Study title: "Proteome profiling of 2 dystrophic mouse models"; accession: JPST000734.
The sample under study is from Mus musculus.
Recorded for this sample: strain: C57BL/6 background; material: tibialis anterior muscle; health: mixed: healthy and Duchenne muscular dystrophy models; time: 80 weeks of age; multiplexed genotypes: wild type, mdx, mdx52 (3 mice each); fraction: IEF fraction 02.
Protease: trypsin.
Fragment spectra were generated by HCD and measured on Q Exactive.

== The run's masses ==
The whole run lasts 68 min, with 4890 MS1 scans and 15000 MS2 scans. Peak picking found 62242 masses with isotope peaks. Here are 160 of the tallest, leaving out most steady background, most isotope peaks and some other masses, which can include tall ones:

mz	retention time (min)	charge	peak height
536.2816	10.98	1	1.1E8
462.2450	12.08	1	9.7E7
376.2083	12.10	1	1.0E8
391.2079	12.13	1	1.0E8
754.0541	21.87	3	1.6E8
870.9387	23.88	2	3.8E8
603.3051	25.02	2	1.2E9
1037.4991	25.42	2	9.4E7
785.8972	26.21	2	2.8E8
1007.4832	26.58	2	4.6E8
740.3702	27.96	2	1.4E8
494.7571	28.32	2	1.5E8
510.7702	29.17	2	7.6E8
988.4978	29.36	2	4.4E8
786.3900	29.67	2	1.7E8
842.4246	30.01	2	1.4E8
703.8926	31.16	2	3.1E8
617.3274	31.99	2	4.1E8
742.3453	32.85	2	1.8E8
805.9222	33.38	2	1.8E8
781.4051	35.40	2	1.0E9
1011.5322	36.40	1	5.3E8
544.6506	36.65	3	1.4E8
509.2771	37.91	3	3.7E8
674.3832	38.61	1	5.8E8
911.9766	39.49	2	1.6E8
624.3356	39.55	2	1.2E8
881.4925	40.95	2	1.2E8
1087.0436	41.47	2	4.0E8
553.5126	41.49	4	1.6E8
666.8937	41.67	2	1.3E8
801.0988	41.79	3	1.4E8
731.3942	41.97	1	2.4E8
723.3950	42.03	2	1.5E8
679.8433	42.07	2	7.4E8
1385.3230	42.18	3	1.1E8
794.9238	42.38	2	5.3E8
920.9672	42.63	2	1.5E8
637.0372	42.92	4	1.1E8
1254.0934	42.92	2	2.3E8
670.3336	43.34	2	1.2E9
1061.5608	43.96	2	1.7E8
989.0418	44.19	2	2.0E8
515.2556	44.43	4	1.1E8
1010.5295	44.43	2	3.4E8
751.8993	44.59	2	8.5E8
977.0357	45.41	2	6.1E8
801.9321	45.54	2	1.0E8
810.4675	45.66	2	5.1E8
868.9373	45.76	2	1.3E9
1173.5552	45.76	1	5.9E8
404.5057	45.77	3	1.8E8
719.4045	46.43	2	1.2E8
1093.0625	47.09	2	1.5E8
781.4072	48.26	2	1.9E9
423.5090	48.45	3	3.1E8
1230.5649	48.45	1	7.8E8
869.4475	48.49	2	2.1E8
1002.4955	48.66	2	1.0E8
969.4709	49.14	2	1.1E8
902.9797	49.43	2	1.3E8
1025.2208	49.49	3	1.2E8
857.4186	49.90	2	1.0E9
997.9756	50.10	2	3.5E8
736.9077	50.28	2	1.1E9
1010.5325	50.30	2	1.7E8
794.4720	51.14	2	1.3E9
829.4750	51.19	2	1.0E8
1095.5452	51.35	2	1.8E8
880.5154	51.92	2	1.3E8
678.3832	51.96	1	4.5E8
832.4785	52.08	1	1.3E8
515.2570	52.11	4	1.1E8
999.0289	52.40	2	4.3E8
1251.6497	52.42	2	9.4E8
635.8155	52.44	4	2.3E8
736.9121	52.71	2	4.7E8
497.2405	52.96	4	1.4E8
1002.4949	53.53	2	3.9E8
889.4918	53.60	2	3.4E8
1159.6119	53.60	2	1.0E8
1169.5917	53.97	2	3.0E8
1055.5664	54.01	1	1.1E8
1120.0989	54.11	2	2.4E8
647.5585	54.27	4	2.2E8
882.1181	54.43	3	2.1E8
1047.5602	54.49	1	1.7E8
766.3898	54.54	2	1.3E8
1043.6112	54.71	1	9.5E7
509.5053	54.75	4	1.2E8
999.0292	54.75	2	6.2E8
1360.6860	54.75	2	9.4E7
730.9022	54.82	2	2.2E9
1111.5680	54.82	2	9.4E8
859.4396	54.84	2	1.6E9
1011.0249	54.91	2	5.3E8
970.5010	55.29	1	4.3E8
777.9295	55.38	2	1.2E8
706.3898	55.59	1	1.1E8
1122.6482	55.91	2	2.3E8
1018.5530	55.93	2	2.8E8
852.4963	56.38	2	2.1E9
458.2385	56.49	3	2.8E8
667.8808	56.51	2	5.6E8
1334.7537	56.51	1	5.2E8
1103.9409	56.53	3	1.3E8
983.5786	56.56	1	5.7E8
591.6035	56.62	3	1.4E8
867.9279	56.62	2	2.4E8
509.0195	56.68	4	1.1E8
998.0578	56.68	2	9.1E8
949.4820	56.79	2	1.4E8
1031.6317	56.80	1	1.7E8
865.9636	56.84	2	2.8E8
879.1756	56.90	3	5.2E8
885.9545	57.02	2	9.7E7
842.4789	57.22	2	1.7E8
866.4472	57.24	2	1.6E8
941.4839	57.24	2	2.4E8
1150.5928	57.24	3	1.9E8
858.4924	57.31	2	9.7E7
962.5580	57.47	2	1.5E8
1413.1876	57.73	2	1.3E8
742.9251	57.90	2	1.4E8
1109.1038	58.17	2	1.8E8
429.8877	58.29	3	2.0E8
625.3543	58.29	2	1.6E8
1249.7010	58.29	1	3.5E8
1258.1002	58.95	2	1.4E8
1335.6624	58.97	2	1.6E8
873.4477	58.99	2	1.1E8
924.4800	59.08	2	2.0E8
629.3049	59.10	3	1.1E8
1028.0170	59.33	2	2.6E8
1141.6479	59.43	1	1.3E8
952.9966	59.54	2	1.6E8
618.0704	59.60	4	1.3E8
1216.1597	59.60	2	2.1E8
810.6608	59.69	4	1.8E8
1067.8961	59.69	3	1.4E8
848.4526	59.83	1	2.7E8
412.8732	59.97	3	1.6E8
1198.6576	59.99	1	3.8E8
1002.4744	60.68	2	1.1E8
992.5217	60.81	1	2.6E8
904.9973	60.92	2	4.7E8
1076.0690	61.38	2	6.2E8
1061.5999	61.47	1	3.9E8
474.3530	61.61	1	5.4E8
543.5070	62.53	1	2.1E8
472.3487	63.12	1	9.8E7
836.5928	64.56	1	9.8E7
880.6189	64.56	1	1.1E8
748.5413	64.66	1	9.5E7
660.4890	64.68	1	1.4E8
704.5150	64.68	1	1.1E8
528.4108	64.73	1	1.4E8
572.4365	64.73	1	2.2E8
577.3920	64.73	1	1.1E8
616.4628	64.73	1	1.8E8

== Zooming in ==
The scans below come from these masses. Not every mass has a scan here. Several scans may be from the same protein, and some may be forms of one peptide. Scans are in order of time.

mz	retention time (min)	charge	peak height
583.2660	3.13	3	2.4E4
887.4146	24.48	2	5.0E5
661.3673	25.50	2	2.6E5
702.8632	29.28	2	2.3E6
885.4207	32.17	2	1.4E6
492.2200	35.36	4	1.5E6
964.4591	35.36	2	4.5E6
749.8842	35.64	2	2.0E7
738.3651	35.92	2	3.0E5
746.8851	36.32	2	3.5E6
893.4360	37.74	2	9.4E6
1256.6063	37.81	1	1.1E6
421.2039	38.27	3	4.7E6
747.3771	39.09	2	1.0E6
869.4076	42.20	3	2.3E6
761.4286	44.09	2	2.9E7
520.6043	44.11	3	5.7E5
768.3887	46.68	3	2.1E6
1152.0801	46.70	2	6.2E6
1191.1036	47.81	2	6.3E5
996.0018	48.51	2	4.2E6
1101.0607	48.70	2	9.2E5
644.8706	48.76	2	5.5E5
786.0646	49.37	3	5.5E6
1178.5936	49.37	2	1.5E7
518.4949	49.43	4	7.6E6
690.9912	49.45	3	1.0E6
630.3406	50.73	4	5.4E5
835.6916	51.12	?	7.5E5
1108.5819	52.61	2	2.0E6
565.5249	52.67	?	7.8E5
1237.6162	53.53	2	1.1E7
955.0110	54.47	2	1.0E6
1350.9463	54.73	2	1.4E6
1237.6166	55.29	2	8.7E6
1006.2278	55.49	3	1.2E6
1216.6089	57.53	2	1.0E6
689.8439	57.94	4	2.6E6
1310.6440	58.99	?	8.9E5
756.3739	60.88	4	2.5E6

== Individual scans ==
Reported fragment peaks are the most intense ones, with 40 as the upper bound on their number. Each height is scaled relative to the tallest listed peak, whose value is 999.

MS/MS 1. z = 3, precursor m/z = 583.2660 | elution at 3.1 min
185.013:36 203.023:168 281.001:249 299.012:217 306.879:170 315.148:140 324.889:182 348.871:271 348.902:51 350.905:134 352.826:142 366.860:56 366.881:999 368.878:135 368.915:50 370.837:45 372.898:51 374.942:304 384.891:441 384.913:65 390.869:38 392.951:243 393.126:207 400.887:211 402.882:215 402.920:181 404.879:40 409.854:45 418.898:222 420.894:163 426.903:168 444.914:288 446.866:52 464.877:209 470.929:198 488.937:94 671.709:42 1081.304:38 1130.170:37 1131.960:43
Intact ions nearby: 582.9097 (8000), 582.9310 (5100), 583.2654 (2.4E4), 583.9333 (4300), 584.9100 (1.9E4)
Candidates, best first: not identified

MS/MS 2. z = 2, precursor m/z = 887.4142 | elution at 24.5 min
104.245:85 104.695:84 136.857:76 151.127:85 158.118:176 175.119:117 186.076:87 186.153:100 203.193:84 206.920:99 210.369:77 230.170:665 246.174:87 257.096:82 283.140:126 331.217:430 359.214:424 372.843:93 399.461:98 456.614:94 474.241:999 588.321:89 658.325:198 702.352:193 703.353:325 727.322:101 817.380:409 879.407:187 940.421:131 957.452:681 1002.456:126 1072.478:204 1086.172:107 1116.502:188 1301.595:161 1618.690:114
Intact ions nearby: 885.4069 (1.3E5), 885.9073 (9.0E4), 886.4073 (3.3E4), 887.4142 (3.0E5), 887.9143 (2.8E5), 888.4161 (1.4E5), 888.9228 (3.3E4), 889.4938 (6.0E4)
Candidates, best first:
1) (+229.16)-EDLDDNANPANGSGR [very high]
Source protein: Protein phosphatase 1 regulatory subunit 3A (Ppp1r3a, Q99MR9)
Fragment ions: 474.241 (b2), 957.452 (y10), 230.170 (tag ion), 331.217 (a1), 359.214 (b1), 817.380 (b5), 1072.478 (y11), 658.325 (y7), 702.352 (b4), 1116.502 (b8), 940.421 (y10-17), 283.140 (internal-ANP), 1002.456 (b7), 175.119 (y1)

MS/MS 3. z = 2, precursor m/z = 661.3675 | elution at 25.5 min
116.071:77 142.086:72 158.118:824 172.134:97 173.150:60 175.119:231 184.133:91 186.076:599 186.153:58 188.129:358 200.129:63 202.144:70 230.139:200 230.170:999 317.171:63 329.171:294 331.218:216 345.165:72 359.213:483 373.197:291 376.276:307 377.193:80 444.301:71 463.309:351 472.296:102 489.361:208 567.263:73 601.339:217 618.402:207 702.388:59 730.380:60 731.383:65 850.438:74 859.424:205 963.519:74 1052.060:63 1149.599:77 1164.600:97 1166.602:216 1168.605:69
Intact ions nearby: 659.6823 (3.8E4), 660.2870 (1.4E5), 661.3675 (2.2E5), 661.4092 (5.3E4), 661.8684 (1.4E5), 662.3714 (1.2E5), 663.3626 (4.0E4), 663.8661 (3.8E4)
Candidates, best first: no peptide assigned

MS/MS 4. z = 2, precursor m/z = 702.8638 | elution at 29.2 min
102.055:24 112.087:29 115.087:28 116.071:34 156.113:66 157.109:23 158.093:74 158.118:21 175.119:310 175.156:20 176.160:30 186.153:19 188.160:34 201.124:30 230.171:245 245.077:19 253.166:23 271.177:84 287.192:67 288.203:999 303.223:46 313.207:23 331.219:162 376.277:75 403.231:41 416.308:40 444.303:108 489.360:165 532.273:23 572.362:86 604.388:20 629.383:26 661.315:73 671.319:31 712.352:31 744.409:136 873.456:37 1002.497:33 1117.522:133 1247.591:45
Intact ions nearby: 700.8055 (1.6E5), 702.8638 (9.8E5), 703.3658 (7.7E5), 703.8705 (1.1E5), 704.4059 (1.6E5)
Candidates, best first:
1) (+229.16)-TIQGDEEDLR [very high]
Source protein: Alpha-soluble NSF attachment protein (Napa, Q9DB05)
Fragment ions: 288.203 (y2), 175.119 (y1), 230.171 (tag ion), 331.219 (b1), 744.409 (b5), 1117.522 (b8), 444.303 (b2), 572.362 (b3), 271.177 (y2-17), 158.093 (y1-17), 661.315 (y5), 303.223 (a1), 403.231 (y3), 416.308 (a2), 873.456 (b6), 1002.497 (b7), 112.087 (immonium R-17), 629.383 (b4), 102.055 (immonium E), 157.109 (y1-18), 532.273 (y4), 245.077 (internal-DE)

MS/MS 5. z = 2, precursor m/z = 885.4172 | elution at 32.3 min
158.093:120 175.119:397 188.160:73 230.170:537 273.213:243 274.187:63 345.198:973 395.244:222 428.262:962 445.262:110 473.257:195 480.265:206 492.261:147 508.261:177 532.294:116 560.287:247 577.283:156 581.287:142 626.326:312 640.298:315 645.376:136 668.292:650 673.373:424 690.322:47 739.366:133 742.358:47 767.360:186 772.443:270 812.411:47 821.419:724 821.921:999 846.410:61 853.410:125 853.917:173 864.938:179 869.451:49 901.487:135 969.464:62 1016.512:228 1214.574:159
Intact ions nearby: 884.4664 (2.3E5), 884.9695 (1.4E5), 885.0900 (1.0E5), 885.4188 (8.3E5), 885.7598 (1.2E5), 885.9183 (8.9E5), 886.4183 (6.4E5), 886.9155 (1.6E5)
Candidates, best first:
1) (+229.16)-DQSLVEDM(+15.99)DAM(+15.99)VR [very high]
Source protein: Putative phospholipase B-like 2 (Plbd2, Q3TCN2)
Fragment ions: 345.198 (b1), 428.262 (y4-64), 230.170 (tag ion), 673.373 (b4), 175.119 (y1), 772.443 (b5), 560.287 (b3), 1016.512 (b7), 473.257 (b2), 1214.574 (b9-64), 492.261 (y4), 645.376 (a4), 901.487 (b6), 158.093 (y1-17), 532.294 (a3), 445.262 (a2), 274.187 (y2), 690.322 (y6-64)

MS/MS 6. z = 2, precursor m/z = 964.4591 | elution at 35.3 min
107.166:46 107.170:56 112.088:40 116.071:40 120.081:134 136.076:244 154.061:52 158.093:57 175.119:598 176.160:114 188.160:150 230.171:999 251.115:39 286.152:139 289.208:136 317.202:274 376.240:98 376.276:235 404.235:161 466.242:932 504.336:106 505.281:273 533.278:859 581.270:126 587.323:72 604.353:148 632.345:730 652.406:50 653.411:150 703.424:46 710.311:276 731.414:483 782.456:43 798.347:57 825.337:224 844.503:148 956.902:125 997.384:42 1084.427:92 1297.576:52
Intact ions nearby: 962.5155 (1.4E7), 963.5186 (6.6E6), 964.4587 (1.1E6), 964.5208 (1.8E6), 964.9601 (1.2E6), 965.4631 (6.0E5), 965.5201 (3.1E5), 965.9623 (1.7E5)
Candidates, best first:
1) (+229.16)-SSEVVLSGDDEDYQR [very high]
Source protein: AHNAK nucleoprotein (Ahnak, E9Q616)
Fragment ions: 230.171 (tag ion), 466.242 (y3), 533.278 (b3), 632.345 (b4), 175.119 (y1), 731.414 (b5), 710.311 (y5), 317.202 (b1), 505.281 (a3), 136.076 (immonium Y), 825.337 (y6), 404.235 (b2), 604.353 (a4), 844.503 (b6), 286.152 (y2-17), 289.208 (a1), 581.270 (y4), 376.240 (a2), 1084.427 (y9), 158.093 (y1-17), 703.424 (a5), 997.384 (y8), 112.088 (immonium R-17)

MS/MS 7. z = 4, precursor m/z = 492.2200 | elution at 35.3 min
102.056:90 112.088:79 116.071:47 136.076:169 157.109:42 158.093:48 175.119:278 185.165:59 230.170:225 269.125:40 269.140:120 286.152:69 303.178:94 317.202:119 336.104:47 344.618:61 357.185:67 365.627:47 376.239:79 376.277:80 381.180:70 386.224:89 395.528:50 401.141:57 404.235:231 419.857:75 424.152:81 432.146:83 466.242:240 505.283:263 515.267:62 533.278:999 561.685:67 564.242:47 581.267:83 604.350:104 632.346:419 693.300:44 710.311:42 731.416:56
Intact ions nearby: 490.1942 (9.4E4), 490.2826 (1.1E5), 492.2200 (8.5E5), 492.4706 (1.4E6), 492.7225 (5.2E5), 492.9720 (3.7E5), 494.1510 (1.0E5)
Against scan 6, the neutral mass is about 37.95 Da heavier. Recurring here: that scan's b2, b3, b4, b5, y1, y3, y4 and y5.
Candidates, best first:
1) (+229.16)-SSEVVLSGDDEDYQR and a calcium ion in place of two protons (+37.947 Da), position not fixed by the fragments [high]
Source protein: AHNAK nucleoprotein (Ahnak, E9Q616)
Fragment ions: 533.278 (b3), 632.346 (b4), 175.119 (y1), 505.283 (a3), 466.242 (y3), 404.235 (b2), 230.170 (tag ion), 136.076 (immonium Y), 317.202 (b1), 604.350 (a4), 303.178 (y2), 102.056 (immonium E), 386.224 (b2-18), 432.146 (y6(2+)), 581.267 (y4), 112.088 (immonium R-17), 376.239 (a2), 286.152 (y2-17), 561.685 (y9(2+)), 515.267 (b3-18), 731.416 (b5), 158.093 (y1-17), 564.242 (y4-17), 710.311 (y5), 157.109 (y1-18)

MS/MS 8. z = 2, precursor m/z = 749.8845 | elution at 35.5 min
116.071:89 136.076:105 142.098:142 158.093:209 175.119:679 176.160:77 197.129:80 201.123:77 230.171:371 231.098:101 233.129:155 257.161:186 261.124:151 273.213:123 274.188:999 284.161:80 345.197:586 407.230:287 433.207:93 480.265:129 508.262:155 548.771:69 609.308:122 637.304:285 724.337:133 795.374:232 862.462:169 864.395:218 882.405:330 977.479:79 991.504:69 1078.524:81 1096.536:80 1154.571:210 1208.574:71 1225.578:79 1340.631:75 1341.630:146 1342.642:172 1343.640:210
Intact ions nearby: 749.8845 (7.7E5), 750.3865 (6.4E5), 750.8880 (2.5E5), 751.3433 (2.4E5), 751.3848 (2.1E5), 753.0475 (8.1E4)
Candidates, best first:
1) (+229.16)-DYESASLTEVR [very high]
Source protein: Alpha-actinin-2 (Actn2, Q9JI91)
Fragment ions: 274.188 (y2), 175.119 (y1), 345.197 (b1), 230.171 (tag ion), 882.405 (b6), 637.304 (b3), 795.374 (b5), 864.395 (b6-18), 1154.571 (y10), 158.093 (y1-17), 257.161 (y2-17), 862.462 (y8), 508.262 (b2), 724.337 (b4), 480.265 (a2), 609.308 (a3), 136.076 (immonium Y), 231.098 (internal-TE), 1078.524 (b8-18), 1096.536 (b8), 1225.578 (b9), 977.479 (b7-18), 201.123 (internal-SL), 991.504 (y9)

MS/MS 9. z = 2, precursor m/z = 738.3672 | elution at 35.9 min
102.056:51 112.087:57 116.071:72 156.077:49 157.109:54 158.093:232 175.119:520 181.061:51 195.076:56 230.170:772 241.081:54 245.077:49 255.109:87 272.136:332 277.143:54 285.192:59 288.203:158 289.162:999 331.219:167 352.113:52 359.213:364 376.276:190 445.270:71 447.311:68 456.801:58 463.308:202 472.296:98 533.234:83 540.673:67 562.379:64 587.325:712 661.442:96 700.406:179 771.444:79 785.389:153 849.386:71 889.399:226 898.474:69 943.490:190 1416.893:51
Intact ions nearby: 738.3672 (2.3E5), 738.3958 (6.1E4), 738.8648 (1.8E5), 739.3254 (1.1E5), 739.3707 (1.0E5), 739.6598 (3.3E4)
Candidates, best first:
1) (+229.16)-ELDIAGDEDNR [very high]
Source protein: SH3 domain-binding glutamic acid-rich protein (Sh3bgr, Q9WUZ7)
Fragment ions: 289.162 (y2), 230.170 (tag ion), 587.325 (b3), 175.119 (y1), 359.213 (b1), 272.136 (y2-17), 158.093 (y1-17), 889.399 (y8), 943.490 (b7), 700.406 (b4), 331.219 (a1), 472.296 (b2), 533.234 (y4), 771.444 (b5), 112.087 (immonium R-17), 157.109 (y1-18), 102.056 (immonium E), 245.077 (internal-DE)

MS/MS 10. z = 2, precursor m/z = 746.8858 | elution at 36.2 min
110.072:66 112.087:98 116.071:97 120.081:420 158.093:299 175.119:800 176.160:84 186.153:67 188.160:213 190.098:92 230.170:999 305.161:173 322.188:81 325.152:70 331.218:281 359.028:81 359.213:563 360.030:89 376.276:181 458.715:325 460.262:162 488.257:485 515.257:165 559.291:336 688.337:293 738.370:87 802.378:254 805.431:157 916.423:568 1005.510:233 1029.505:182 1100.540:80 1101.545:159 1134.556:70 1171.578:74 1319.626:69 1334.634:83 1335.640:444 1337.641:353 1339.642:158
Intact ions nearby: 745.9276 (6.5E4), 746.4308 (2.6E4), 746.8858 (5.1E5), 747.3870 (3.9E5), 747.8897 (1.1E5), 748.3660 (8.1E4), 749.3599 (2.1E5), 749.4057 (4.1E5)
Candidates, best first:
1) (+229.16)-EEAENNLAAFR [very high]
Source protein: Desmin (Des, P31001)
Fragment ions: 230.170 (tag ion), 175.119 (y1), 916.423 (b6), 359.213 (b1), 488.257 (b2), 120.081 (immonium F), 559.291 (b3), 158.093 (y1-17), 688.337 (b4), 331.218 (a1), 802.378 (b5), 1005.510 (y9), 1029.505 (b7), 305.161 (y2-17), 460.262 (a2), 805.431 (y7), 112.087 (immonium R-17), 738.370 (parent-17(2+)), 322.188 (y2), 1100.540 (b8), 1171.578 (b9), 1134.556 (y10)

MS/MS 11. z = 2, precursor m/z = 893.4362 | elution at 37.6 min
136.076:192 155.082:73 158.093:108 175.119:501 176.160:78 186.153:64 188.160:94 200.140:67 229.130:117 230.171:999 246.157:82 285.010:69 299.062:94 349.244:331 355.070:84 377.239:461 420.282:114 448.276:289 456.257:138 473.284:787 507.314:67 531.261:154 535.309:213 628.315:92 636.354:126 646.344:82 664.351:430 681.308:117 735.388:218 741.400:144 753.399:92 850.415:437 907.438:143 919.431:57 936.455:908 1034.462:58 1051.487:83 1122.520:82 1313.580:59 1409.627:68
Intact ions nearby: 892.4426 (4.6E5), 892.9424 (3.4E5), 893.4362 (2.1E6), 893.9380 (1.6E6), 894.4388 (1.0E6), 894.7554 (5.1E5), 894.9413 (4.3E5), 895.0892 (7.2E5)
Candidates, best first: unassigned

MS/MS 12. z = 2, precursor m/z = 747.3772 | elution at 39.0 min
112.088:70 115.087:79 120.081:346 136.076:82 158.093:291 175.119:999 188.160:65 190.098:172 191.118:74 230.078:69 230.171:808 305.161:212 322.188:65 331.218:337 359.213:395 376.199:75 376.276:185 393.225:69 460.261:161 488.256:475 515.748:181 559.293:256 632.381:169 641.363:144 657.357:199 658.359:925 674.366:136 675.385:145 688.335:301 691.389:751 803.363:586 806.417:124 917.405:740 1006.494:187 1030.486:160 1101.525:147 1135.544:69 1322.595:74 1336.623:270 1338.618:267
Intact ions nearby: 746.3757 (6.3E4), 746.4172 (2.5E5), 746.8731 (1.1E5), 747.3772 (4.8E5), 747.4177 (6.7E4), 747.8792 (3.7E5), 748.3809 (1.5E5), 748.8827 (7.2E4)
Compared with scan 10, this peptide measures about 0.98 Da heavier. The peaks in common include that scan's b1, b2, b3, b4, y1 and y2. Moved by the same mass: scan 10's b5 to 803.363, b6 to 917.405, b7 to 1030.486, b8 to 1101.525, y7 to 806.417.
Candidates, best first:
1) (+229.16)-EEAEN(+0.98)NLAAFR [very high]
Source protein: Desmin (Des, P31001)
Fragment ions: 175.119 (y1), 230.171 (tag ion), 691.389 (y6), 917.405 (b6), 803.363 (b5), 488.256 (b2), 359.213 (b1), 120.081 (immonium F), 331.218 (a1), 688.335 (b4), 158.093 (y1-17), 559.293 (b3), 305.161 (y2-17), 1006.494 (y9), 460.261 (a2), 1030.486 (b7), 1101.525 (b8), 674.366 (y6-17), 806.417 (y7), 376.199 (y3-17), 112.088 (immonium R-17), 393.225 (y3), 230.078 (internal-N(+0.98)N), 1135.544 (y10), 322.188 (y2)

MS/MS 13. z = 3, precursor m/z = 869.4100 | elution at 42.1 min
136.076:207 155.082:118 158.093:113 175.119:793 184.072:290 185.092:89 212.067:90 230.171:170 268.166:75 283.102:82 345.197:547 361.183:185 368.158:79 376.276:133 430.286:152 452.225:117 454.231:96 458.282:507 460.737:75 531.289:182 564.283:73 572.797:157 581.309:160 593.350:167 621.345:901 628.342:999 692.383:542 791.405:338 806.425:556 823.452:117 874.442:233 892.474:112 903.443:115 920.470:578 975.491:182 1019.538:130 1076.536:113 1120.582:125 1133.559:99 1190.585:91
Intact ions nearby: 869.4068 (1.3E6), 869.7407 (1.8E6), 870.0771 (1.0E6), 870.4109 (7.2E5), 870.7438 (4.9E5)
Candidates, best first:
1) (+229.16)-DLYANNVMSGGTTMYPGIADRM [moderate]
Source protein: Actin, alpha skeletal muscle (Acta1, P68134), if the peptide is right
Fragment ions: 621.345 (b3), 920.470 (b6), 806.425 (b5), 345.197 (b1), 692.383 (b4), 458.282 (b2), 136.076 (immonium Y), 230.171 (tag ion), 593.350 (a3), 430.286 (a2), 1019.538 (b7), 155.082 (internal-PG), 903.443 (b6-17), 892.474 (a6), 1133.559 (b8-17), 454.231 (internal-PGIAD), 268.166 (internal-PGI)

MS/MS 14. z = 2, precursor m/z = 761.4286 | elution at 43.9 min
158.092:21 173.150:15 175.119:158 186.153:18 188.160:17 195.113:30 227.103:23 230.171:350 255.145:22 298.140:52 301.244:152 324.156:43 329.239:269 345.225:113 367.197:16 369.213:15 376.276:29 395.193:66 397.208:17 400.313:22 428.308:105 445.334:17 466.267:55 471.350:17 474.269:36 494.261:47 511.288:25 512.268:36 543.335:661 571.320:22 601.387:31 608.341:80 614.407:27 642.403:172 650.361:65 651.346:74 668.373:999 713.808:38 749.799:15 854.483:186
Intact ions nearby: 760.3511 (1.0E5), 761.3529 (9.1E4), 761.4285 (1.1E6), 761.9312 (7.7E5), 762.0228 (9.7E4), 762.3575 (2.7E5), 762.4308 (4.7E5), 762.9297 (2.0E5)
Candidates, best first:
1) (+229.16)-VVDVPDPPEAVR [very high]
Source protein: Myosin-binding protein C, fast-type (Mybpc2, Q5XKE0)
Fragment ions: 668.373 (y6), 543.335 (b3), 230.171 (tag ion), 329.239 (b1), 854.483 (b6), 642.403 (b4), 175.119 (y1), 301.244 (a1), 345.225 (y3), 428.308 (b2), 651.346 (y6-17), 395.193 (internal-PPEA), 650.361 (y6-18), 298.140 (internal-PEA), 494.261 (internal-PPEAV), 324.156 (internal-PPE), 474.269 (y4), 195.113 (internal-PP), 614.407 (a4), 227.103 (internal-PE), 400.313 (a2), 571.320 (y5), 158.092 (y1-17), 397.208 (internal-PEAV)

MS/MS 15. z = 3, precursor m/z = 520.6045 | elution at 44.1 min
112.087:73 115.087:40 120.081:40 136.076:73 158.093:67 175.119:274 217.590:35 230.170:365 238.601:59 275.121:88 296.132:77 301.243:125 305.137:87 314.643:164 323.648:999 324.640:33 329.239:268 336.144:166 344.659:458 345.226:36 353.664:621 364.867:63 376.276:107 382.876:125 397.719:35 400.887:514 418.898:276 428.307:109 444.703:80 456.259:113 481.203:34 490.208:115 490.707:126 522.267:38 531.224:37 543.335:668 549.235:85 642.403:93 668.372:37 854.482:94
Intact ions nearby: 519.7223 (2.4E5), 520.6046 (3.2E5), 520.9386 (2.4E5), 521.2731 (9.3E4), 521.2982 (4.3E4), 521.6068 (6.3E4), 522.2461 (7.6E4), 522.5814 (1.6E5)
Relative to scan 14, the neutral mass is about 37.95 Da heavier. Shared peaks include scan 14's b1, b2, b3, b4, b6, y1 and y3.
Candidates, best first:
1) (+229.16)-VVDVPDPPEAVR, carrying a calcium ion in place of two protons (+37.947 Da) at an undetermined site [high]
Source protein: Myosin-binding protein C, fast-type (Mybpc2, Q5XKE0)
Fragment ions: 543.335 (b3), 353.664 (y6(2+)), 344.659 (y6-18(2+)), 230.170 (tag ion), 175.119 (y1), 329.239 (b1), 301.243 (a1), 428.307 (b2), 854.482 (b6), 642.403 (b4), 305.137 (y5(2+)), 296.132 (y5-18(2+)), 112.087 (immonium R-17), 158.093 (y1-17), 345.226 (y3)

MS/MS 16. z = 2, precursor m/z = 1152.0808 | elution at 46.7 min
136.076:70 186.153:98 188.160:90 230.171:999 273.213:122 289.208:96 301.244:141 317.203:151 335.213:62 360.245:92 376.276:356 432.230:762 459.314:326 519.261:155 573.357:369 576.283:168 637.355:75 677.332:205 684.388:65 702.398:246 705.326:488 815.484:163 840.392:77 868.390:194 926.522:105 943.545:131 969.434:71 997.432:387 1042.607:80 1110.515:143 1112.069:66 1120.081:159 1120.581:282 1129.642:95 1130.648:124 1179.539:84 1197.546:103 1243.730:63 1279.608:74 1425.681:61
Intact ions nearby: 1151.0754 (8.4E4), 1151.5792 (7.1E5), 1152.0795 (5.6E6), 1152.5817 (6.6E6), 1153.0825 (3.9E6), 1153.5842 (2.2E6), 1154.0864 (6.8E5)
Candidates, best first:
1) (+229.16)-SDSGEYELSVQIENM(+15.99)K(+229.16) [very high]
Source protein: Myosin-binding protein C, fast-type (Mybpc2, Q5XKE0)
Fragment ions: 230.171 (tag ion), 432.230 (b2), 705.326 (b5), 997.432 (b7), 573.357 (y3-64), 376.276 (y1), 459.314 (y2-64), 1120.581 (parent-64(2+) 13C), 702.398 (y4-64), 677.332 (a5), 868.390 (b6), 576.283 (b4), 815.484 (y5-64), 1120.081 (parent-64(2+)), 519.261 (b3), 317.203 (b1), 1110.515 (b8), 943.545 (y6-64), 1130.648 (y8-64 13C), 1197.546 (b9), 289.208 (a1), 1129.642 (y8-64), 1179.539 (b9-18), 1042.607 (y7-64), 840.392 (a6), 637.355 (y3), 969.434 (a7), 136.076 (immonium Y)

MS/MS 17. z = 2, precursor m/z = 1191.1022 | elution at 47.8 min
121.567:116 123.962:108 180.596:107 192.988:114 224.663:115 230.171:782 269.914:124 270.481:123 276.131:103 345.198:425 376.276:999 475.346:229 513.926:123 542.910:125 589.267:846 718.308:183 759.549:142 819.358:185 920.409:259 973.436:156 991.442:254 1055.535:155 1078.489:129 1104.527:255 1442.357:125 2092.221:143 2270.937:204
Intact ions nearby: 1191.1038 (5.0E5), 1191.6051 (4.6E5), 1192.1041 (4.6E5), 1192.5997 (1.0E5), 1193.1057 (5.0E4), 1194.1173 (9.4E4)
Candidates, best first:
1) (+229.16)-DEDETTALVC(+57.02)DNGSGLVK(+229.16) [very high]
Source protein: Actin, alpha skeletal muscle (Acta1, P68134)
Fragment ions: 376.276 (y1), 589.267 (b3), 230.171 (tag ion), 345.198 (b1), 920.409 (b6), 1104.527 (b8), 991.442 (b7), 475.346 (y2), 819.358 (b5), 718.308 (b4), 973.436 (b7-18)

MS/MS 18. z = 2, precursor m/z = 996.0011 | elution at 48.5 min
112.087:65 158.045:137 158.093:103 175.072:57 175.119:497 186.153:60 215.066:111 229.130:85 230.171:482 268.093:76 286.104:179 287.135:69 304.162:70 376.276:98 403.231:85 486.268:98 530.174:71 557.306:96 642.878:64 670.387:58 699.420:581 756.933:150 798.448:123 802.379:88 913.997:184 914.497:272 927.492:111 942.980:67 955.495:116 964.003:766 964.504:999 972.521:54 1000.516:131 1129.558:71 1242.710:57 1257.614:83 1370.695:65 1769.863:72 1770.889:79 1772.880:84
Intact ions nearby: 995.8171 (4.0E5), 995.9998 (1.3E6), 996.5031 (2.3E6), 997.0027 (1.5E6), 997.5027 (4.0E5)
Candidates, best first:
1) (+229.16)-GQEDLK(+100.02)EQLAM(+15.99)VER [high]
Source protein: Myosin-1 (Myh1, Q5SX40) (or a close relative)
Fragment ions: 964.504 (parent-64(2+) 13C), 964.003 (parent-64(2+)), 175.119 (y1), 230.171 (tag ion), 1000.516 (b6), 798.448 (y7-64), 927.492 (y8-64), 158.093 (y1-17), 486.268 (y4-64), 557.306 (y5-64), 403.231 (y3), 1257.614 (b8), 1129.558 (b7), 304.162 (y2), 287.135 (y2-17), 112.087 (immonium R-17), 1370.695 (b9), 670.387 (y6-64), 972.521 (a6)

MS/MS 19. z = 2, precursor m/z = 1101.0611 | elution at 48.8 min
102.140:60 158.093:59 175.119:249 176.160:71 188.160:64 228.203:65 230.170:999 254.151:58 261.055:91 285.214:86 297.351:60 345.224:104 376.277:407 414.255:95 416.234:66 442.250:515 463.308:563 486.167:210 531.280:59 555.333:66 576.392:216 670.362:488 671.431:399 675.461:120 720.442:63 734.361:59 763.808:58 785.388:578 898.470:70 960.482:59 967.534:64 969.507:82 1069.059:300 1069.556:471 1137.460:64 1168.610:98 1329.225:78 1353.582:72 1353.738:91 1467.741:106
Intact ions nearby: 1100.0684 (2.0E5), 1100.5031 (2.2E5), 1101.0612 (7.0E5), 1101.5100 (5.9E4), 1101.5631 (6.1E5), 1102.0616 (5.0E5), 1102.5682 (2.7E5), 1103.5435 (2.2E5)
Candidates, best first:
1) (+229.16)-M(+15.99)EIDDLASNM(+31.99)EVISK(+229.16) [high]
Source protein: Myosin-1 (Myh1, Q5SX40)
Fragment ions: 230.170 (tag ion), 785.388 (b5-64), 463.308 (y2), 442.250 (b2-64), 670.362 (b4-64), 1069.556 (parent-64(2+) 13C), 376.277 (y1), 1069.059 (parent-64(2+)), 576.392 (y3), 675.461 (y4), 1168.610 (y8), 969.507 (b7-64), 898.470 (b6-64), 555.333 (b3-64), 967.534 (y6), 734.361 (b4)

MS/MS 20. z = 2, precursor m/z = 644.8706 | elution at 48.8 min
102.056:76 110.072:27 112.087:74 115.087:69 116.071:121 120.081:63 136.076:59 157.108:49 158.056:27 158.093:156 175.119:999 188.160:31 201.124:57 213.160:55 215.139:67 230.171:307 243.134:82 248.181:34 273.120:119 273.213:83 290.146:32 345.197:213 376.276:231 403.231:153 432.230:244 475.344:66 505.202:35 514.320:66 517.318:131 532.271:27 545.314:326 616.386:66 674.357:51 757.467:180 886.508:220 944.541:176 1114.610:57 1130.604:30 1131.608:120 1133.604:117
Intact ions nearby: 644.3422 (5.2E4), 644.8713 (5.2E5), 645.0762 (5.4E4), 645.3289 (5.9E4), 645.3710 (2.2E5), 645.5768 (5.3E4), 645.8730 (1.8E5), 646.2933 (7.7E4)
Candidates, best first:
1) (+229.16)-DSIVLELDR [very high]
Source protein: Coatomer subunit epsilon (Cope, O89079)
Fragment ions: 175.119 (y1), 545.314 (b3), 230.171 (tag ion), 432.230 (b2), 886.508 (b6), 345.197 (b1), 757.467 (b5), 944.541 (y8), 158.093 (y1-17), 403.231 (y3), 517.318 (a3), 273.120 (y2-17), 243.134 (internal-LE), 102.056 (immonium E), 112.087 (immonium R-17), 215.139 (internal-LE-28), 201.124 (internal-SI), 1114.610 (b8), 213.160 (internal-IV), 157.108 (y1-18), 290.146 (y2), 532.271 (y4)

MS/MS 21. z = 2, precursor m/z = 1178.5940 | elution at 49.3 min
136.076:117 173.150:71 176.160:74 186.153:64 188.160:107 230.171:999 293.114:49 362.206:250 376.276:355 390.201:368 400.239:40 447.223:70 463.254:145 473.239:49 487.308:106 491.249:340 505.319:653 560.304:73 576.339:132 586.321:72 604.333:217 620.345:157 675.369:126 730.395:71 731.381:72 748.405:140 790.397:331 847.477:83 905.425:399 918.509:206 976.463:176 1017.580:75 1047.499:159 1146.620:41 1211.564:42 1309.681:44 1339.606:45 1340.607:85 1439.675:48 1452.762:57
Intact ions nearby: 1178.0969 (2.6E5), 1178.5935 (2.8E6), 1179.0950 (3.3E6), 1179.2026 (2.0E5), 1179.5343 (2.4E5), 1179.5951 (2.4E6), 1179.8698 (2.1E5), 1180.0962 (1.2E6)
Candidates, best first:
1) (+229.16)-C(+57.02)TLADDAAYEVAVQDEK(+229.16) [very high]
Source protein: Myosin-binding protein C, fast-type (Mybpc2, Q5XKE0)
Fragment ions: 230.171 (tag ion), 505.319 (y2), 905.425 (b6), 390.201 (b1), 376.276 (y1), 491.249 (b2), 790.397 (b5), 362.206 (a1), 604.333 (b3), 918.509 (y6), 976.463 (b7), 1047.499 (b8), 620.345 (y3), 463.254 (a2), 748.405 (y4), 576.339 (a3), 675.369 (b4), 136.076 (immonium Y), 487.308 (y2-18), 847.477 (y5), 1017.580 (y7), 586.321 (b3-18), 731.381 (y4-17), 730.395 (y4-18), 473.239 (b2-18), 293.114 (internal-YE), 1339.606 (b10), 1309.681 (y9), 1146.620 (y8)

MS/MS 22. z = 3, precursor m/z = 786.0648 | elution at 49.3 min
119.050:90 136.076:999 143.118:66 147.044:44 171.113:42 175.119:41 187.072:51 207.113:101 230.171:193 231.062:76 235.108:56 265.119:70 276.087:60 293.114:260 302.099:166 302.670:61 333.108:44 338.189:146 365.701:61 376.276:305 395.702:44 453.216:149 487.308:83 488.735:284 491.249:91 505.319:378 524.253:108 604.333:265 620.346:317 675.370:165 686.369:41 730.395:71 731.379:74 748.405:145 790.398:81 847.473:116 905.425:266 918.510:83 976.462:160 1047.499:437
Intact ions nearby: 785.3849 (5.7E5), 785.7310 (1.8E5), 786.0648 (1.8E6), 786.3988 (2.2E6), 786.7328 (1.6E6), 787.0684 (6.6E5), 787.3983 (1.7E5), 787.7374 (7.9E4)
The same neutral mass as scan 21, at another charge and at about the same time. The peaks in common include that scan's b7, b8, y1, y2, y3, y4, y5 and y6.
Candidates, best first:
1) (+229.16)-C(+57.02)TLADDAAYEVAVQDEK(+229.16) [very high]
Source protein: Myosin-binding protein C, fast-type (Mybpc2, Q5XKE0)
Fragment ions: 136.076 (immonium Y), 1047.499 (b8), 505.319 (y2), 620.346 (y3), 376.276 (y1), 905.425 (b6), 604.333 (b3), 293.114 (internal-YE), 230.171 (tag ion), 302.099 (internal-ADD), 675.370 (b4), 976.462 (b7), 748.405 (y4), 847.473 (y5), 207.113 (internal-AY-28), 491.249 (b2), 918.510 (y6), 487.308 (y2-18), 790.398 (b5), 231.062 (internal-DD), 731.379 (y4-17), 730.395 (y4-18), 265.119 (internal-YE-28), 143.118 (internal-VA-28), 365.701 (y4-18(2+)), 235.108 (internal-AY), 187.072 (internal-AD), 171.113 (internal-VA)

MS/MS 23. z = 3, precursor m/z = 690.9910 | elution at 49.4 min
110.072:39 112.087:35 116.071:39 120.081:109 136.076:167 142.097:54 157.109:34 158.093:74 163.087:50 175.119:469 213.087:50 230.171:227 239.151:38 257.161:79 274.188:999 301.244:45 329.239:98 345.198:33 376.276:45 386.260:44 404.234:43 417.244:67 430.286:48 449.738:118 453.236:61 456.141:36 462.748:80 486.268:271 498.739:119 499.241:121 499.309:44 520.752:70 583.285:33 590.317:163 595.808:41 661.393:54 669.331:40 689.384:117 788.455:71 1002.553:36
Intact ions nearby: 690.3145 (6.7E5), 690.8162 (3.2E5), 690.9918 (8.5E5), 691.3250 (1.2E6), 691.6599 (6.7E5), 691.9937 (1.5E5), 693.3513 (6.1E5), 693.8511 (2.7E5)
Candidates, best first:
1) (+229.16)-VTC(+57.02)VVVDVSEDDPDVR with a calcium ion in place of two protons (+37.947 Da); the site is not settled [high]
Source protein: MAb 110 heavy chain (HC, A0A0F7QZE4)
Fragment ions: 274.188 (y2), 175.119 (y1), 486.268 (y4), 230.171 (tag ion), 590.317 (b3), 689.384 (b4), 329.239 (b1), 257.161 (y2-17), 158.093 (y1-17), 788.455 (b5), 661.393 (a4), 213.087 (internal-DP), 430.286 (b2), 301.244 (a1), 1002.553 (b7), 112.087 (immonium R-17), 157.109 (y1-18), 583.285 (y5-18)

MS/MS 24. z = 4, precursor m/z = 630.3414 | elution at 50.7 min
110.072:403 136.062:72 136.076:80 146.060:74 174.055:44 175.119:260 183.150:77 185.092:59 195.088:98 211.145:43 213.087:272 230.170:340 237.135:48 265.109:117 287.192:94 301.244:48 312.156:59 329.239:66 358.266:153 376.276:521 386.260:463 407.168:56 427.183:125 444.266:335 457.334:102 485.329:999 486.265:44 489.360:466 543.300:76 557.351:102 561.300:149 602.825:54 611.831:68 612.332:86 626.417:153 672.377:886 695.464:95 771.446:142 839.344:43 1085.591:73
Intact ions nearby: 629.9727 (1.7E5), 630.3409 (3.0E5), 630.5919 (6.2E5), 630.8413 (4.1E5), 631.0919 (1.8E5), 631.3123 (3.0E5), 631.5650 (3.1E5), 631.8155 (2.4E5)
Candidates, best first:
1) (+229.16)-VDIDVPDVDVHGPDW(+3.99)HLK(+229.16) [high]
Source protein: AHNAK nucleoprotein (Ahnak, E9Q616)
Fragment ions: 672.377 (b4), 376.276 (y1), 489.360 (y2), 110.072 (immonium H), 230.170 (tag ion), 444.266 (b2), 213.087 (internal-PD), 358.266 (y1-18), 626.417 (y3), 771.446 (b5), 427.183 (internal-DVPD), 557.351 (b3), 195.088 (internal-HG), 612.332 (y8(2+) 13C), 543.300 (y7(2+)), 1085.591 (y7), 611.831 (y8(2+)), 329.239 (b1), 185.092 (internal-PD-28), 312.156 (internal-DVP), 407.168 (internal-HGPD), 602.825 (y8-18(2+)), 301.244 (a1), 237.135 (internal-VH)

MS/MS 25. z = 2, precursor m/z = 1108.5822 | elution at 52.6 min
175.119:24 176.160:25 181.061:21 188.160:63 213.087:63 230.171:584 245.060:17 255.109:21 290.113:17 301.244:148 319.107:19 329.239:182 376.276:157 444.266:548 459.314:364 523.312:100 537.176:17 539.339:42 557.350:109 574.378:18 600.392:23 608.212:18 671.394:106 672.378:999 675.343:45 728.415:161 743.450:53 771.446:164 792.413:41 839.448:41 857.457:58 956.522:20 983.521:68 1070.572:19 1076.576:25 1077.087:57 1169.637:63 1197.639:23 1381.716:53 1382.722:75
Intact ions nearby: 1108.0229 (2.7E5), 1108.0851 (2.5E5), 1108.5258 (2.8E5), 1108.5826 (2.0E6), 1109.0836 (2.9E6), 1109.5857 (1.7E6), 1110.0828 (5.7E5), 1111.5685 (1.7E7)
Candidates, best first:
1) (+229.16)-VDIDVPDVNVEGPDM(+15.99)K(+229.16) [very high]
Source protein: AHNAK nucleoprotein (Ahnak, E9Q616)
Fragment ions: 672.378 (b4), 230.171 (tag ion), 444.266 (b2), 459.314 (y2-64), 329.239 (b1), 771.446 (b5), 728.415 (y5-64), 376.276 (y1), 301.244 (a1), 557.350 (b3), 671.394 (y4-64), 523.312 (y2), 1382.722 (y11-64 13C), 983.521 (b7), 1169.637 (y9-64), 213.087 (internal-PD), 857.457 (y6-64), 1077.087 (parent-64(2+) 13C), 1381.716 (y11-64), 743.450 (a5), 539.339 (b3-18), 792.413 (y5), 1076.576 (parent-64(2+)), 956.522 (y7-64), 1070.572 (y8-64)

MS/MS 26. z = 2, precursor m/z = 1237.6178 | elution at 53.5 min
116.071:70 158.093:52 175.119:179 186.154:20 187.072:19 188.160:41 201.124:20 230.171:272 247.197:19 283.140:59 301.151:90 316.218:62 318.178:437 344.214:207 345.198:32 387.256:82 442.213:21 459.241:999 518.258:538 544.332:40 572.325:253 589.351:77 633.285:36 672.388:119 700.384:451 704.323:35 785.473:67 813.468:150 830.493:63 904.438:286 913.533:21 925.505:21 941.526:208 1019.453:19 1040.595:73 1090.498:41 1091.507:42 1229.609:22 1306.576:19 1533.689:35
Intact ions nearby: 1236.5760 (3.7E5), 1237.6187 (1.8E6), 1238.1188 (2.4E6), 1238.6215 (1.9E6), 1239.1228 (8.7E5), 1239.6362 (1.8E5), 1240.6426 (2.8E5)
Candidates, best first:
1) (+229.16)-NDLQLQVQSEADSLADAEE(+14.02)R [high]
Source protein: Myosin-1 (Myh1, Q5SX40) (or a close relative)
Fragment ions: 459.241 (b2), 518.258 (y4), 700.384 (b4), 318.178 (y2), 904.438 (y8), 230.171 (tag ion), 572.325 (b3), 941.526 (b6), 344.214 (b1), 175.119 (y1), 813.468 (b5), 672.388 (a4), 301.151 (y2-17), 1040.595 (b7), 785.473 (a5), 316.218 (a1), 158.093 (y1-17), 1091.507 (y10 13C), 1090.498 (y10), 544.332 (a3), 633.285 (y5), 704.323 (y6), 913.533 (a6), 442.213 (b2-17), 201.124 (internal-SL), 1306.576 (y12), 187.072 (internal-AD)

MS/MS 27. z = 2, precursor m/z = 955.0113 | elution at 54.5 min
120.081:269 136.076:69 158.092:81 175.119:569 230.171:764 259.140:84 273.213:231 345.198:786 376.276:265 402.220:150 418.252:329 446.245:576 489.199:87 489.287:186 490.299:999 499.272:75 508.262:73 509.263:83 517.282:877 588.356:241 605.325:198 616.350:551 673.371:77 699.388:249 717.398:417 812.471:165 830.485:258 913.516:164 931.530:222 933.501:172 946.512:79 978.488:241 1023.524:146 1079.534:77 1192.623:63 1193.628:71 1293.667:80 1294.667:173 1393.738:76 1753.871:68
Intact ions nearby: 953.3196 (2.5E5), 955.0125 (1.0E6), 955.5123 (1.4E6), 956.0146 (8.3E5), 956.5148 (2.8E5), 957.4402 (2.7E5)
Candidates, best first:
1) (+229.16)-DTAVTLTPFEDTLTR [very high]
Source protein: Trimeric intracellular cation channel type B (Tmem38b, Q9DAV9)
Fragment ions: 490.299 (y4), 517.282 (b3), 345.198 (b1), 230.171 (tag ion), 446.245 (b2), 175.119 (y1), 616.350 (b4), 717.398 (b5), 418.252 (a2), 120.081 (immonium F), 830.485 (b6), 699.388 (b5-18), 588.356 (a4), 978.488 (y8), 931.530 (b7), 605.325 (y5), 489.287 (a3), 812.471 (b6-18), 913.516 (b7-18), 489.199 (internal-PFED), 259.140 (y2-17), 158.092 (y1-17), 1293.667 (y11), 1079.534 (y9), 499.272 (b3-18), 1193.628 (y10 13C), 1192.623 (y10)

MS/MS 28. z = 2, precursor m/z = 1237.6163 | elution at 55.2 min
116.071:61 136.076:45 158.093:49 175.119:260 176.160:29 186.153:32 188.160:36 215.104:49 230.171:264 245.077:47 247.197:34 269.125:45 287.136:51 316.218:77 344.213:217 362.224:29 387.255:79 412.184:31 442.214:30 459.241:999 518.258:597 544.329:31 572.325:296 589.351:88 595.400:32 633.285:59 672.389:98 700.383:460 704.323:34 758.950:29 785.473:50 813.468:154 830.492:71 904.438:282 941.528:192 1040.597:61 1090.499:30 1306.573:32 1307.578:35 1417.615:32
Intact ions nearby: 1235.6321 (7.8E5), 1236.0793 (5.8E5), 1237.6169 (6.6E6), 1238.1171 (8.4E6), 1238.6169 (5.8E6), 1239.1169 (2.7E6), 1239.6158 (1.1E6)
Same precursor as scan 26, but 2 min later. A modification may sit on another residue here, which would move the fragments between the two sites. Recurring here: that scan's b7, y1, y4, y5, y6, y8, y10 and y12.
Candidates, best first:
1) (+229.16)-NDLQLQVQSEADSLADAE(+14.02)ER [moderate]
2) (+229.16)-NDLQLQVQSEADSLADAEE(+14.02)R [very low]
Source protein: Myosin-1 (Myh1, Q5SX40) (or a close relative)
Fragment ions, assuming the first: 459.241 (b2), 518.258 (y4), 700.383 (b4), 572.325 (b3), 904.438 (y8), 230.171 (tag ion), 175.119 (y1), 344.213 (b1), 941.528 (b6), 813.468 (b5), 672.389 (a4), 316.218 (a1), 1040.597 (b7), 633.285 (y5), 287.136 (y2-17), 785.473 (a5), 158.093 (y1-17), 215.104 (internal-AE(+14.02)), 1307.578 (y12 13C), 704.323 (y6), 1417.615 (y13-17), 1306.573 (y12), 544.329 (a3), 442.214 (b2-17), 1090.499 (y10)

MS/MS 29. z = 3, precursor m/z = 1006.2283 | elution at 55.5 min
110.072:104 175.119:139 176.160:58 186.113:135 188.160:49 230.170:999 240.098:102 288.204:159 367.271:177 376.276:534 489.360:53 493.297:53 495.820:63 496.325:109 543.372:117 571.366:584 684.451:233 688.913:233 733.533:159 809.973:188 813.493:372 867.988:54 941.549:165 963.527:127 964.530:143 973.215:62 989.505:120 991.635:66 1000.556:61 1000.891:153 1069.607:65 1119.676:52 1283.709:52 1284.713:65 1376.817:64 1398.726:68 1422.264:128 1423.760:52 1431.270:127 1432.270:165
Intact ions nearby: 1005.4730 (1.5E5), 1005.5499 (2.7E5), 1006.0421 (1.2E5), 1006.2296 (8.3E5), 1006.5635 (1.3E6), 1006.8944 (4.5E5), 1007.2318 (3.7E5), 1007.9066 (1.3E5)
Candidates, best first:
1) (+229.16)-IK(+100.02)LEQQVDDLEGSLEQEK(+229.16)K(+229.16) [high]
Source protein: Myosin-1 (Myh1, Q5SX40) (or a close relative)
Fragment ions: 230.170 (tag ion), 571.366 (b2), 376.276 (y1), 813.493 (b4), 684.451 (b3), 688.913 (y8(2+)), 809.973 (y10(2+)), 367.271 (y2(2+)), 941.549 (b5), 733.533 (y2), 1000.891 (parent-17(3+) 13C), 543.372 (a2), 1398.726 (b9), 1284.713 (b8 13C), 1069.607 (b6), 1376.817 (y8), 495.820 (y4(2+)), 1000.556 (parent-17(3+)), 1283.709 (b8), 1119.676 (y5)

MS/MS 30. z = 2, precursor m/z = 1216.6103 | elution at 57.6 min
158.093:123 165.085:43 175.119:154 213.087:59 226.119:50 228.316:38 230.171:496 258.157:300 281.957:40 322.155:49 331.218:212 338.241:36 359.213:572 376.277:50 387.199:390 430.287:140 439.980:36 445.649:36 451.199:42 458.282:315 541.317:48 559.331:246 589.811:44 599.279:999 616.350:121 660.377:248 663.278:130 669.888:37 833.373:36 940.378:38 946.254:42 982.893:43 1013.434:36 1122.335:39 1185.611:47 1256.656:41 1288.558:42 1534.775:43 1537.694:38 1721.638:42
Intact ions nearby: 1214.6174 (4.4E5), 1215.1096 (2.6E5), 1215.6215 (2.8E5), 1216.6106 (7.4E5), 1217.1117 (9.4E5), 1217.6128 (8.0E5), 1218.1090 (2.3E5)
Candidates, best first:
1) (+229.16)-EVTTPQELEALITDPDEM(+15.99)R [very high]
Source protein: Protein fem-1 homolog A-A (Fem1aa, Q9Z2G1) (or a close relative)
Fragment ions: 599.279 (y5-64), 359.213 (b1), 230.171 (tag ion), 387.199 (y3-64), 458.282 (b2), 258.157 (y2-64), 660.377 (b4), 559.331 (b3), 331.218 (a1), 175.119 (y1), 430.287 (a2), 663.278 (y5), 158.093 (y1-17), 213.087 (internal-DP), 226.119 (internal-PQ), 322.155 (y2), 541.317 (b3-18), 451.199 (y3), 1256.656 (b9)

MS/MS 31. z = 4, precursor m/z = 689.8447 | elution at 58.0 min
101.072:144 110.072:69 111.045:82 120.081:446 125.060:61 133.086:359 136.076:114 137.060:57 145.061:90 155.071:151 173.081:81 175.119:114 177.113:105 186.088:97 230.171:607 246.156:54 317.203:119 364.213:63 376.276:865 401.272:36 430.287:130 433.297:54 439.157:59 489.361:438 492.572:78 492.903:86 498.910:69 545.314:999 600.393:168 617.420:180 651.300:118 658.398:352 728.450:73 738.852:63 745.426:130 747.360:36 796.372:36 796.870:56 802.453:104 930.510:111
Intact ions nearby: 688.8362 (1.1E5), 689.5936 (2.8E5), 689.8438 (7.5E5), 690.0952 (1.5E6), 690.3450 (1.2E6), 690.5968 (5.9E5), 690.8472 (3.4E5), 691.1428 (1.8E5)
Candidates, best first:
1) (+229.16)-SLDLSGQAFDEAYAEFQQLK(+229.16) + a calcium ion in place of two protons (+37.947 Da) (site open) [high]
Source protein: Myomesin 2 (Myom2, Q14BI5)
Fragment ions: 545.314 (b3), 376.276 (y1), 230.171 (tag ion), 120.081 (immonium F), 489.361 (y2), 658.398 (b4), 617.420 (y3), 600.393 (y3-17), 101.072 (immonium Q), 745.426 (b5), 430.287 (b2), 317.203 (b1), 136.076 (immonium Y), 930.510 (b7), 802.453 (b6), 186.088 (internal-GQ), 145.061 (internal-SG), 728.450 (y4-17), 738.852 (y10-17(2+)), 747.360 (y10(2+))

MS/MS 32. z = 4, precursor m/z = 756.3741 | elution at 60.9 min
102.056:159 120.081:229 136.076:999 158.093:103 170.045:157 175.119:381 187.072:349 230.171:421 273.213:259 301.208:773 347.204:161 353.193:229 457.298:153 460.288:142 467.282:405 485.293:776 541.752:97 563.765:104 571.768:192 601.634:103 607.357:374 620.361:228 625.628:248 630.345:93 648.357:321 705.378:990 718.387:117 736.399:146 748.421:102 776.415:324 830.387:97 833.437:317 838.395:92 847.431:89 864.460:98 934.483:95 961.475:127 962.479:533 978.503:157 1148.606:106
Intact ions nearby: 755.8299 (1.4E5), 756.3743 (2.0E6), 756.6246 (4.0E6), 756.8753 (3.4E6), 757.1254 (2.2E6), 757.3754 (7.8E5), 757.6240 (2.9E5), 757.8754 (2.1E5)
Candidates, best first:
1) (+229.16)-APSYGAGELLDFSLADAVNQEFLATR plus a calcium ion in place of two protons (+37.947 Da), site not determined [high]
Source protein: Desmin (Des, P31001)
Fragment ions: 136.076 (immonium Y), 705.378 (b5), 485.293 (b3), 301.208 (b1), 962.479 (b8), 230.171 (tag ion), 467.282 (b3-18), 175.119 (y1), 607.357 (y5), 187.072 (internal-GE), 776.415 (b6), 648.357 (b4), 833.437 (b7), 273.213 (a1), 120.081 (immonium F), 620.361 (a4), 347.204 (y3), 102.056 (immonium E), 978.503 (y8), 457.298 (a3), 736.399 (y6), 460.288 (y4), 961.475 (y8-17), 718.387 (y6-18), 1148.606 (y10), 158.093 (y1-17), 748.421 (a6), 864.460 (y7), 934.483 (a8), 630.345 (b4-18), 847.431 (y7-17)

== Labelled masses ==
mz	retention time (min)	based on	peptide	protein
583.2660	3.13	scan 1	no label	-
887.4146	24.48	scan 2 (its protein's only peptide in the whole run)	(+229.16)-EDLDDNANPANGSGR	Ppp1r3a (rests on one peptide)
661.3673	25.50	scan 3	no label	-
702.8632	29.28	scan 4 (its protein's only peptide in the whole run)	(+229.16)-TIQGDEEDLR	Napa (rests on one peptide)
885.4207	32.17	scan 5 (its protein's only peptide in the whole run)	(+229.16)-DQSLVEDM(+15.99)DAM(+15.99)VR	Plbd2 (rests on one peptide)
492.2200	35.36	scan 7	(+229.16)-SSEVVLSGDDEDYQR with a calcium ion in place of two protons (+37.947 Da); the site is not settled	Ahnak
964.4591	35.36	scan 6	(+229.16)-SSEVVLSGDDEDYQR	Ahnak
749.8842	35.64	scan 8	(+229.16)-DYESASLTEVR	Actn2
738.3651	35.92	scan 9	(+229.16)-ELDIAGDEDNR	Sh3bgr
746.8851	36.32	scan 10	(+229.16)-EEAENNLAAFR	Des
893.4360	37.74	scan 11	no label	-
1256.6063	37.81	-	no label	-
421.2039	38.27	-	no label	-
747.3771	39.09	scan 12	(+229.16)-EEAEN(+0.98)NLAAFR	Des
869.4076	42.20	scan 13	(+229.16)-DLYANNVMSGGTTMYPGIADRM (uncertain)	Acta1, if the peptide is right
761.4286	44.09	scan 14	(+229.16)-VVDVPDPPEAVR	Mybpc2
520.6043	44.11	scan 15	(+229.16)-VVDVPDPPEAVR, carrying a calcium ion in place of two protons (+37.947 Da) at an undetermined site	Mybpc2
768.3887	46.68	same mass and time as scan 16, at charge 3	(+229.16)-SDSGEYELSVQIENM(+15.99)K(+229.16)	Mybpc2
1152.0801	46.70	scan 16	(+229.16)-SDSGEYELSVQIENM(+15.99)K(+229.16)	Mybpc2
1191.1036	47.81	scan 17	(+229.16)-DEDETTALVC(+57.02)DNGSGLVK(+229.16)	Acta1
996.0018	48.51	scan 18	(+229.16)-GQEDLK(+100.02)EQLAM(+15.99)VER	Myh1 (or a close relative)
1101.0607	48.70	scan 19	(+229.16)-M(+15.99)EIDDLASNM(+31.99)EVISK(+229.16)	Myh1
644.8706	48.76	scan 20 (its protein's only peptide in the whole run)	(+229.16)-DSIVLELDR	Cope (rests on one peptide)
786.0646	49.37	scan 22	(+229.16)-C(+57.02)TLADDAAYEVAVQDEK(+229.16)	Mybpc2
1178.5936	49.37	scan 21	(+229.16)-C(+57.02)TLADDAAYEVAVQDEK(+229.16)	Mybpc2
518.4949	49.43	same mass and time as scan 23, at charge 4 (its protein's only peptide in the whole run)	(+229.16)-VTC(+57.02)VVVDVSEDDPDVR + a calcium ion in place of two protons (+37.947 Da) (site open)	MAb 110 heavy chain (A0A0F7QZE4) (rests on one peptide)
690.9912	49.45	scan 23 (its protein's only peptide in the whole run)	(+229.16)-VTC(+57.02)VVVDVSEDDPDVR and a calcium ion in place of two protons (+37.947 Da), position not fixed by the fragments	MAb 110 heavy chain (A0A0F7QZE4) (rests on one peptide)
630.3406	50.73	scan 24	(+229.16)-VDIDVPDVDVHGPDW(+3.99)HLK(+229.16)	Ahnak
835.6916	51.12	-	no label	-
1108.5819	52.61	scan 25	(+229.16)-VDIDVPDVNVEGPDM(+15.99)K(+229.16)	Ahnak
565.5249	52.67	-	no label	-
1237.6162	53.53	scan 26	(+229.16)-NDLQLQVQSEADSLADAEE(+14.02)R	Myh1 (or a close relative)
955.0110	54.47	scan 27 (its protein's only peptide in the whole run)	(+229.16)-DTAVTLTPFEDTLTR	Tmem38b (rests on one peptide)
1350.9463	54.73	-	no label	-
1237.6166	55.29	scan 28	(+229.16)-NDLQLQVQSEADSLADAE(+14.02)ER (site uncertain)	Myh1 (or a close relative)
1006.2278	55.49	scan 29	(+229.16)-IK(+100.02)LEQQVDDLEGSLEQEK(+229.16)K(+229.16)	Myh1 (or a close relative)
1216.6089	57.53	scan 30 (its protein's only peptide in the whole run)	(+229.16)-EVTTPQELEALITDPDEM(+15.99)R	Fem1aa (or a close relative) (rests on one peptide)
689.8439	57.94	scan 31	(+229.16)-SLDLSGQAFDEAYAEFQQLK(+229.16) and a calcium ion in place of two protons (+37.947 Da), position not fixed by the fragments	Myom2
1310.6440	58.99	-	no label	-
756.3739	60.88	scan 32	(+229.16)-APSYGAGELLDFSLADAVNQEFLATR + a calcium ion in place of two protons (+37.947 Da) (site open)	Des

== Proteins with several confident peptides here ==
- Scans 6, 7, 24 and 25: 3 peptides of AHNAK nucleoprotein (Ahnak, E9Q616). These scans cover residues 110-124, 2606-2623 and 4594-4609 of its 5656 residues.
- Scans 10, 12 and 32: 2 peptides of Desmin (Des, P31001). These scans cover residues 79-104 and 201-211 of its 469 residues.
- Scans 14, 15, 16, 21 and 22: 3 peptides of Myosin-binding protein C, fast-type (Mybpc2, Q5XKE0). These scans cover residues 313-329, 630-641 and 900-915 of its 1136 residues.
- Scans 18, 19, 26, 28 and 29: 4 peptides of Myosin-1 (Myh1, Q5SX40). These scans cover residues 892-911, 1032-1050, 1233-1247 and 1670-1683 of its 1942 residues. 3 of the peptides could also come from a close relative.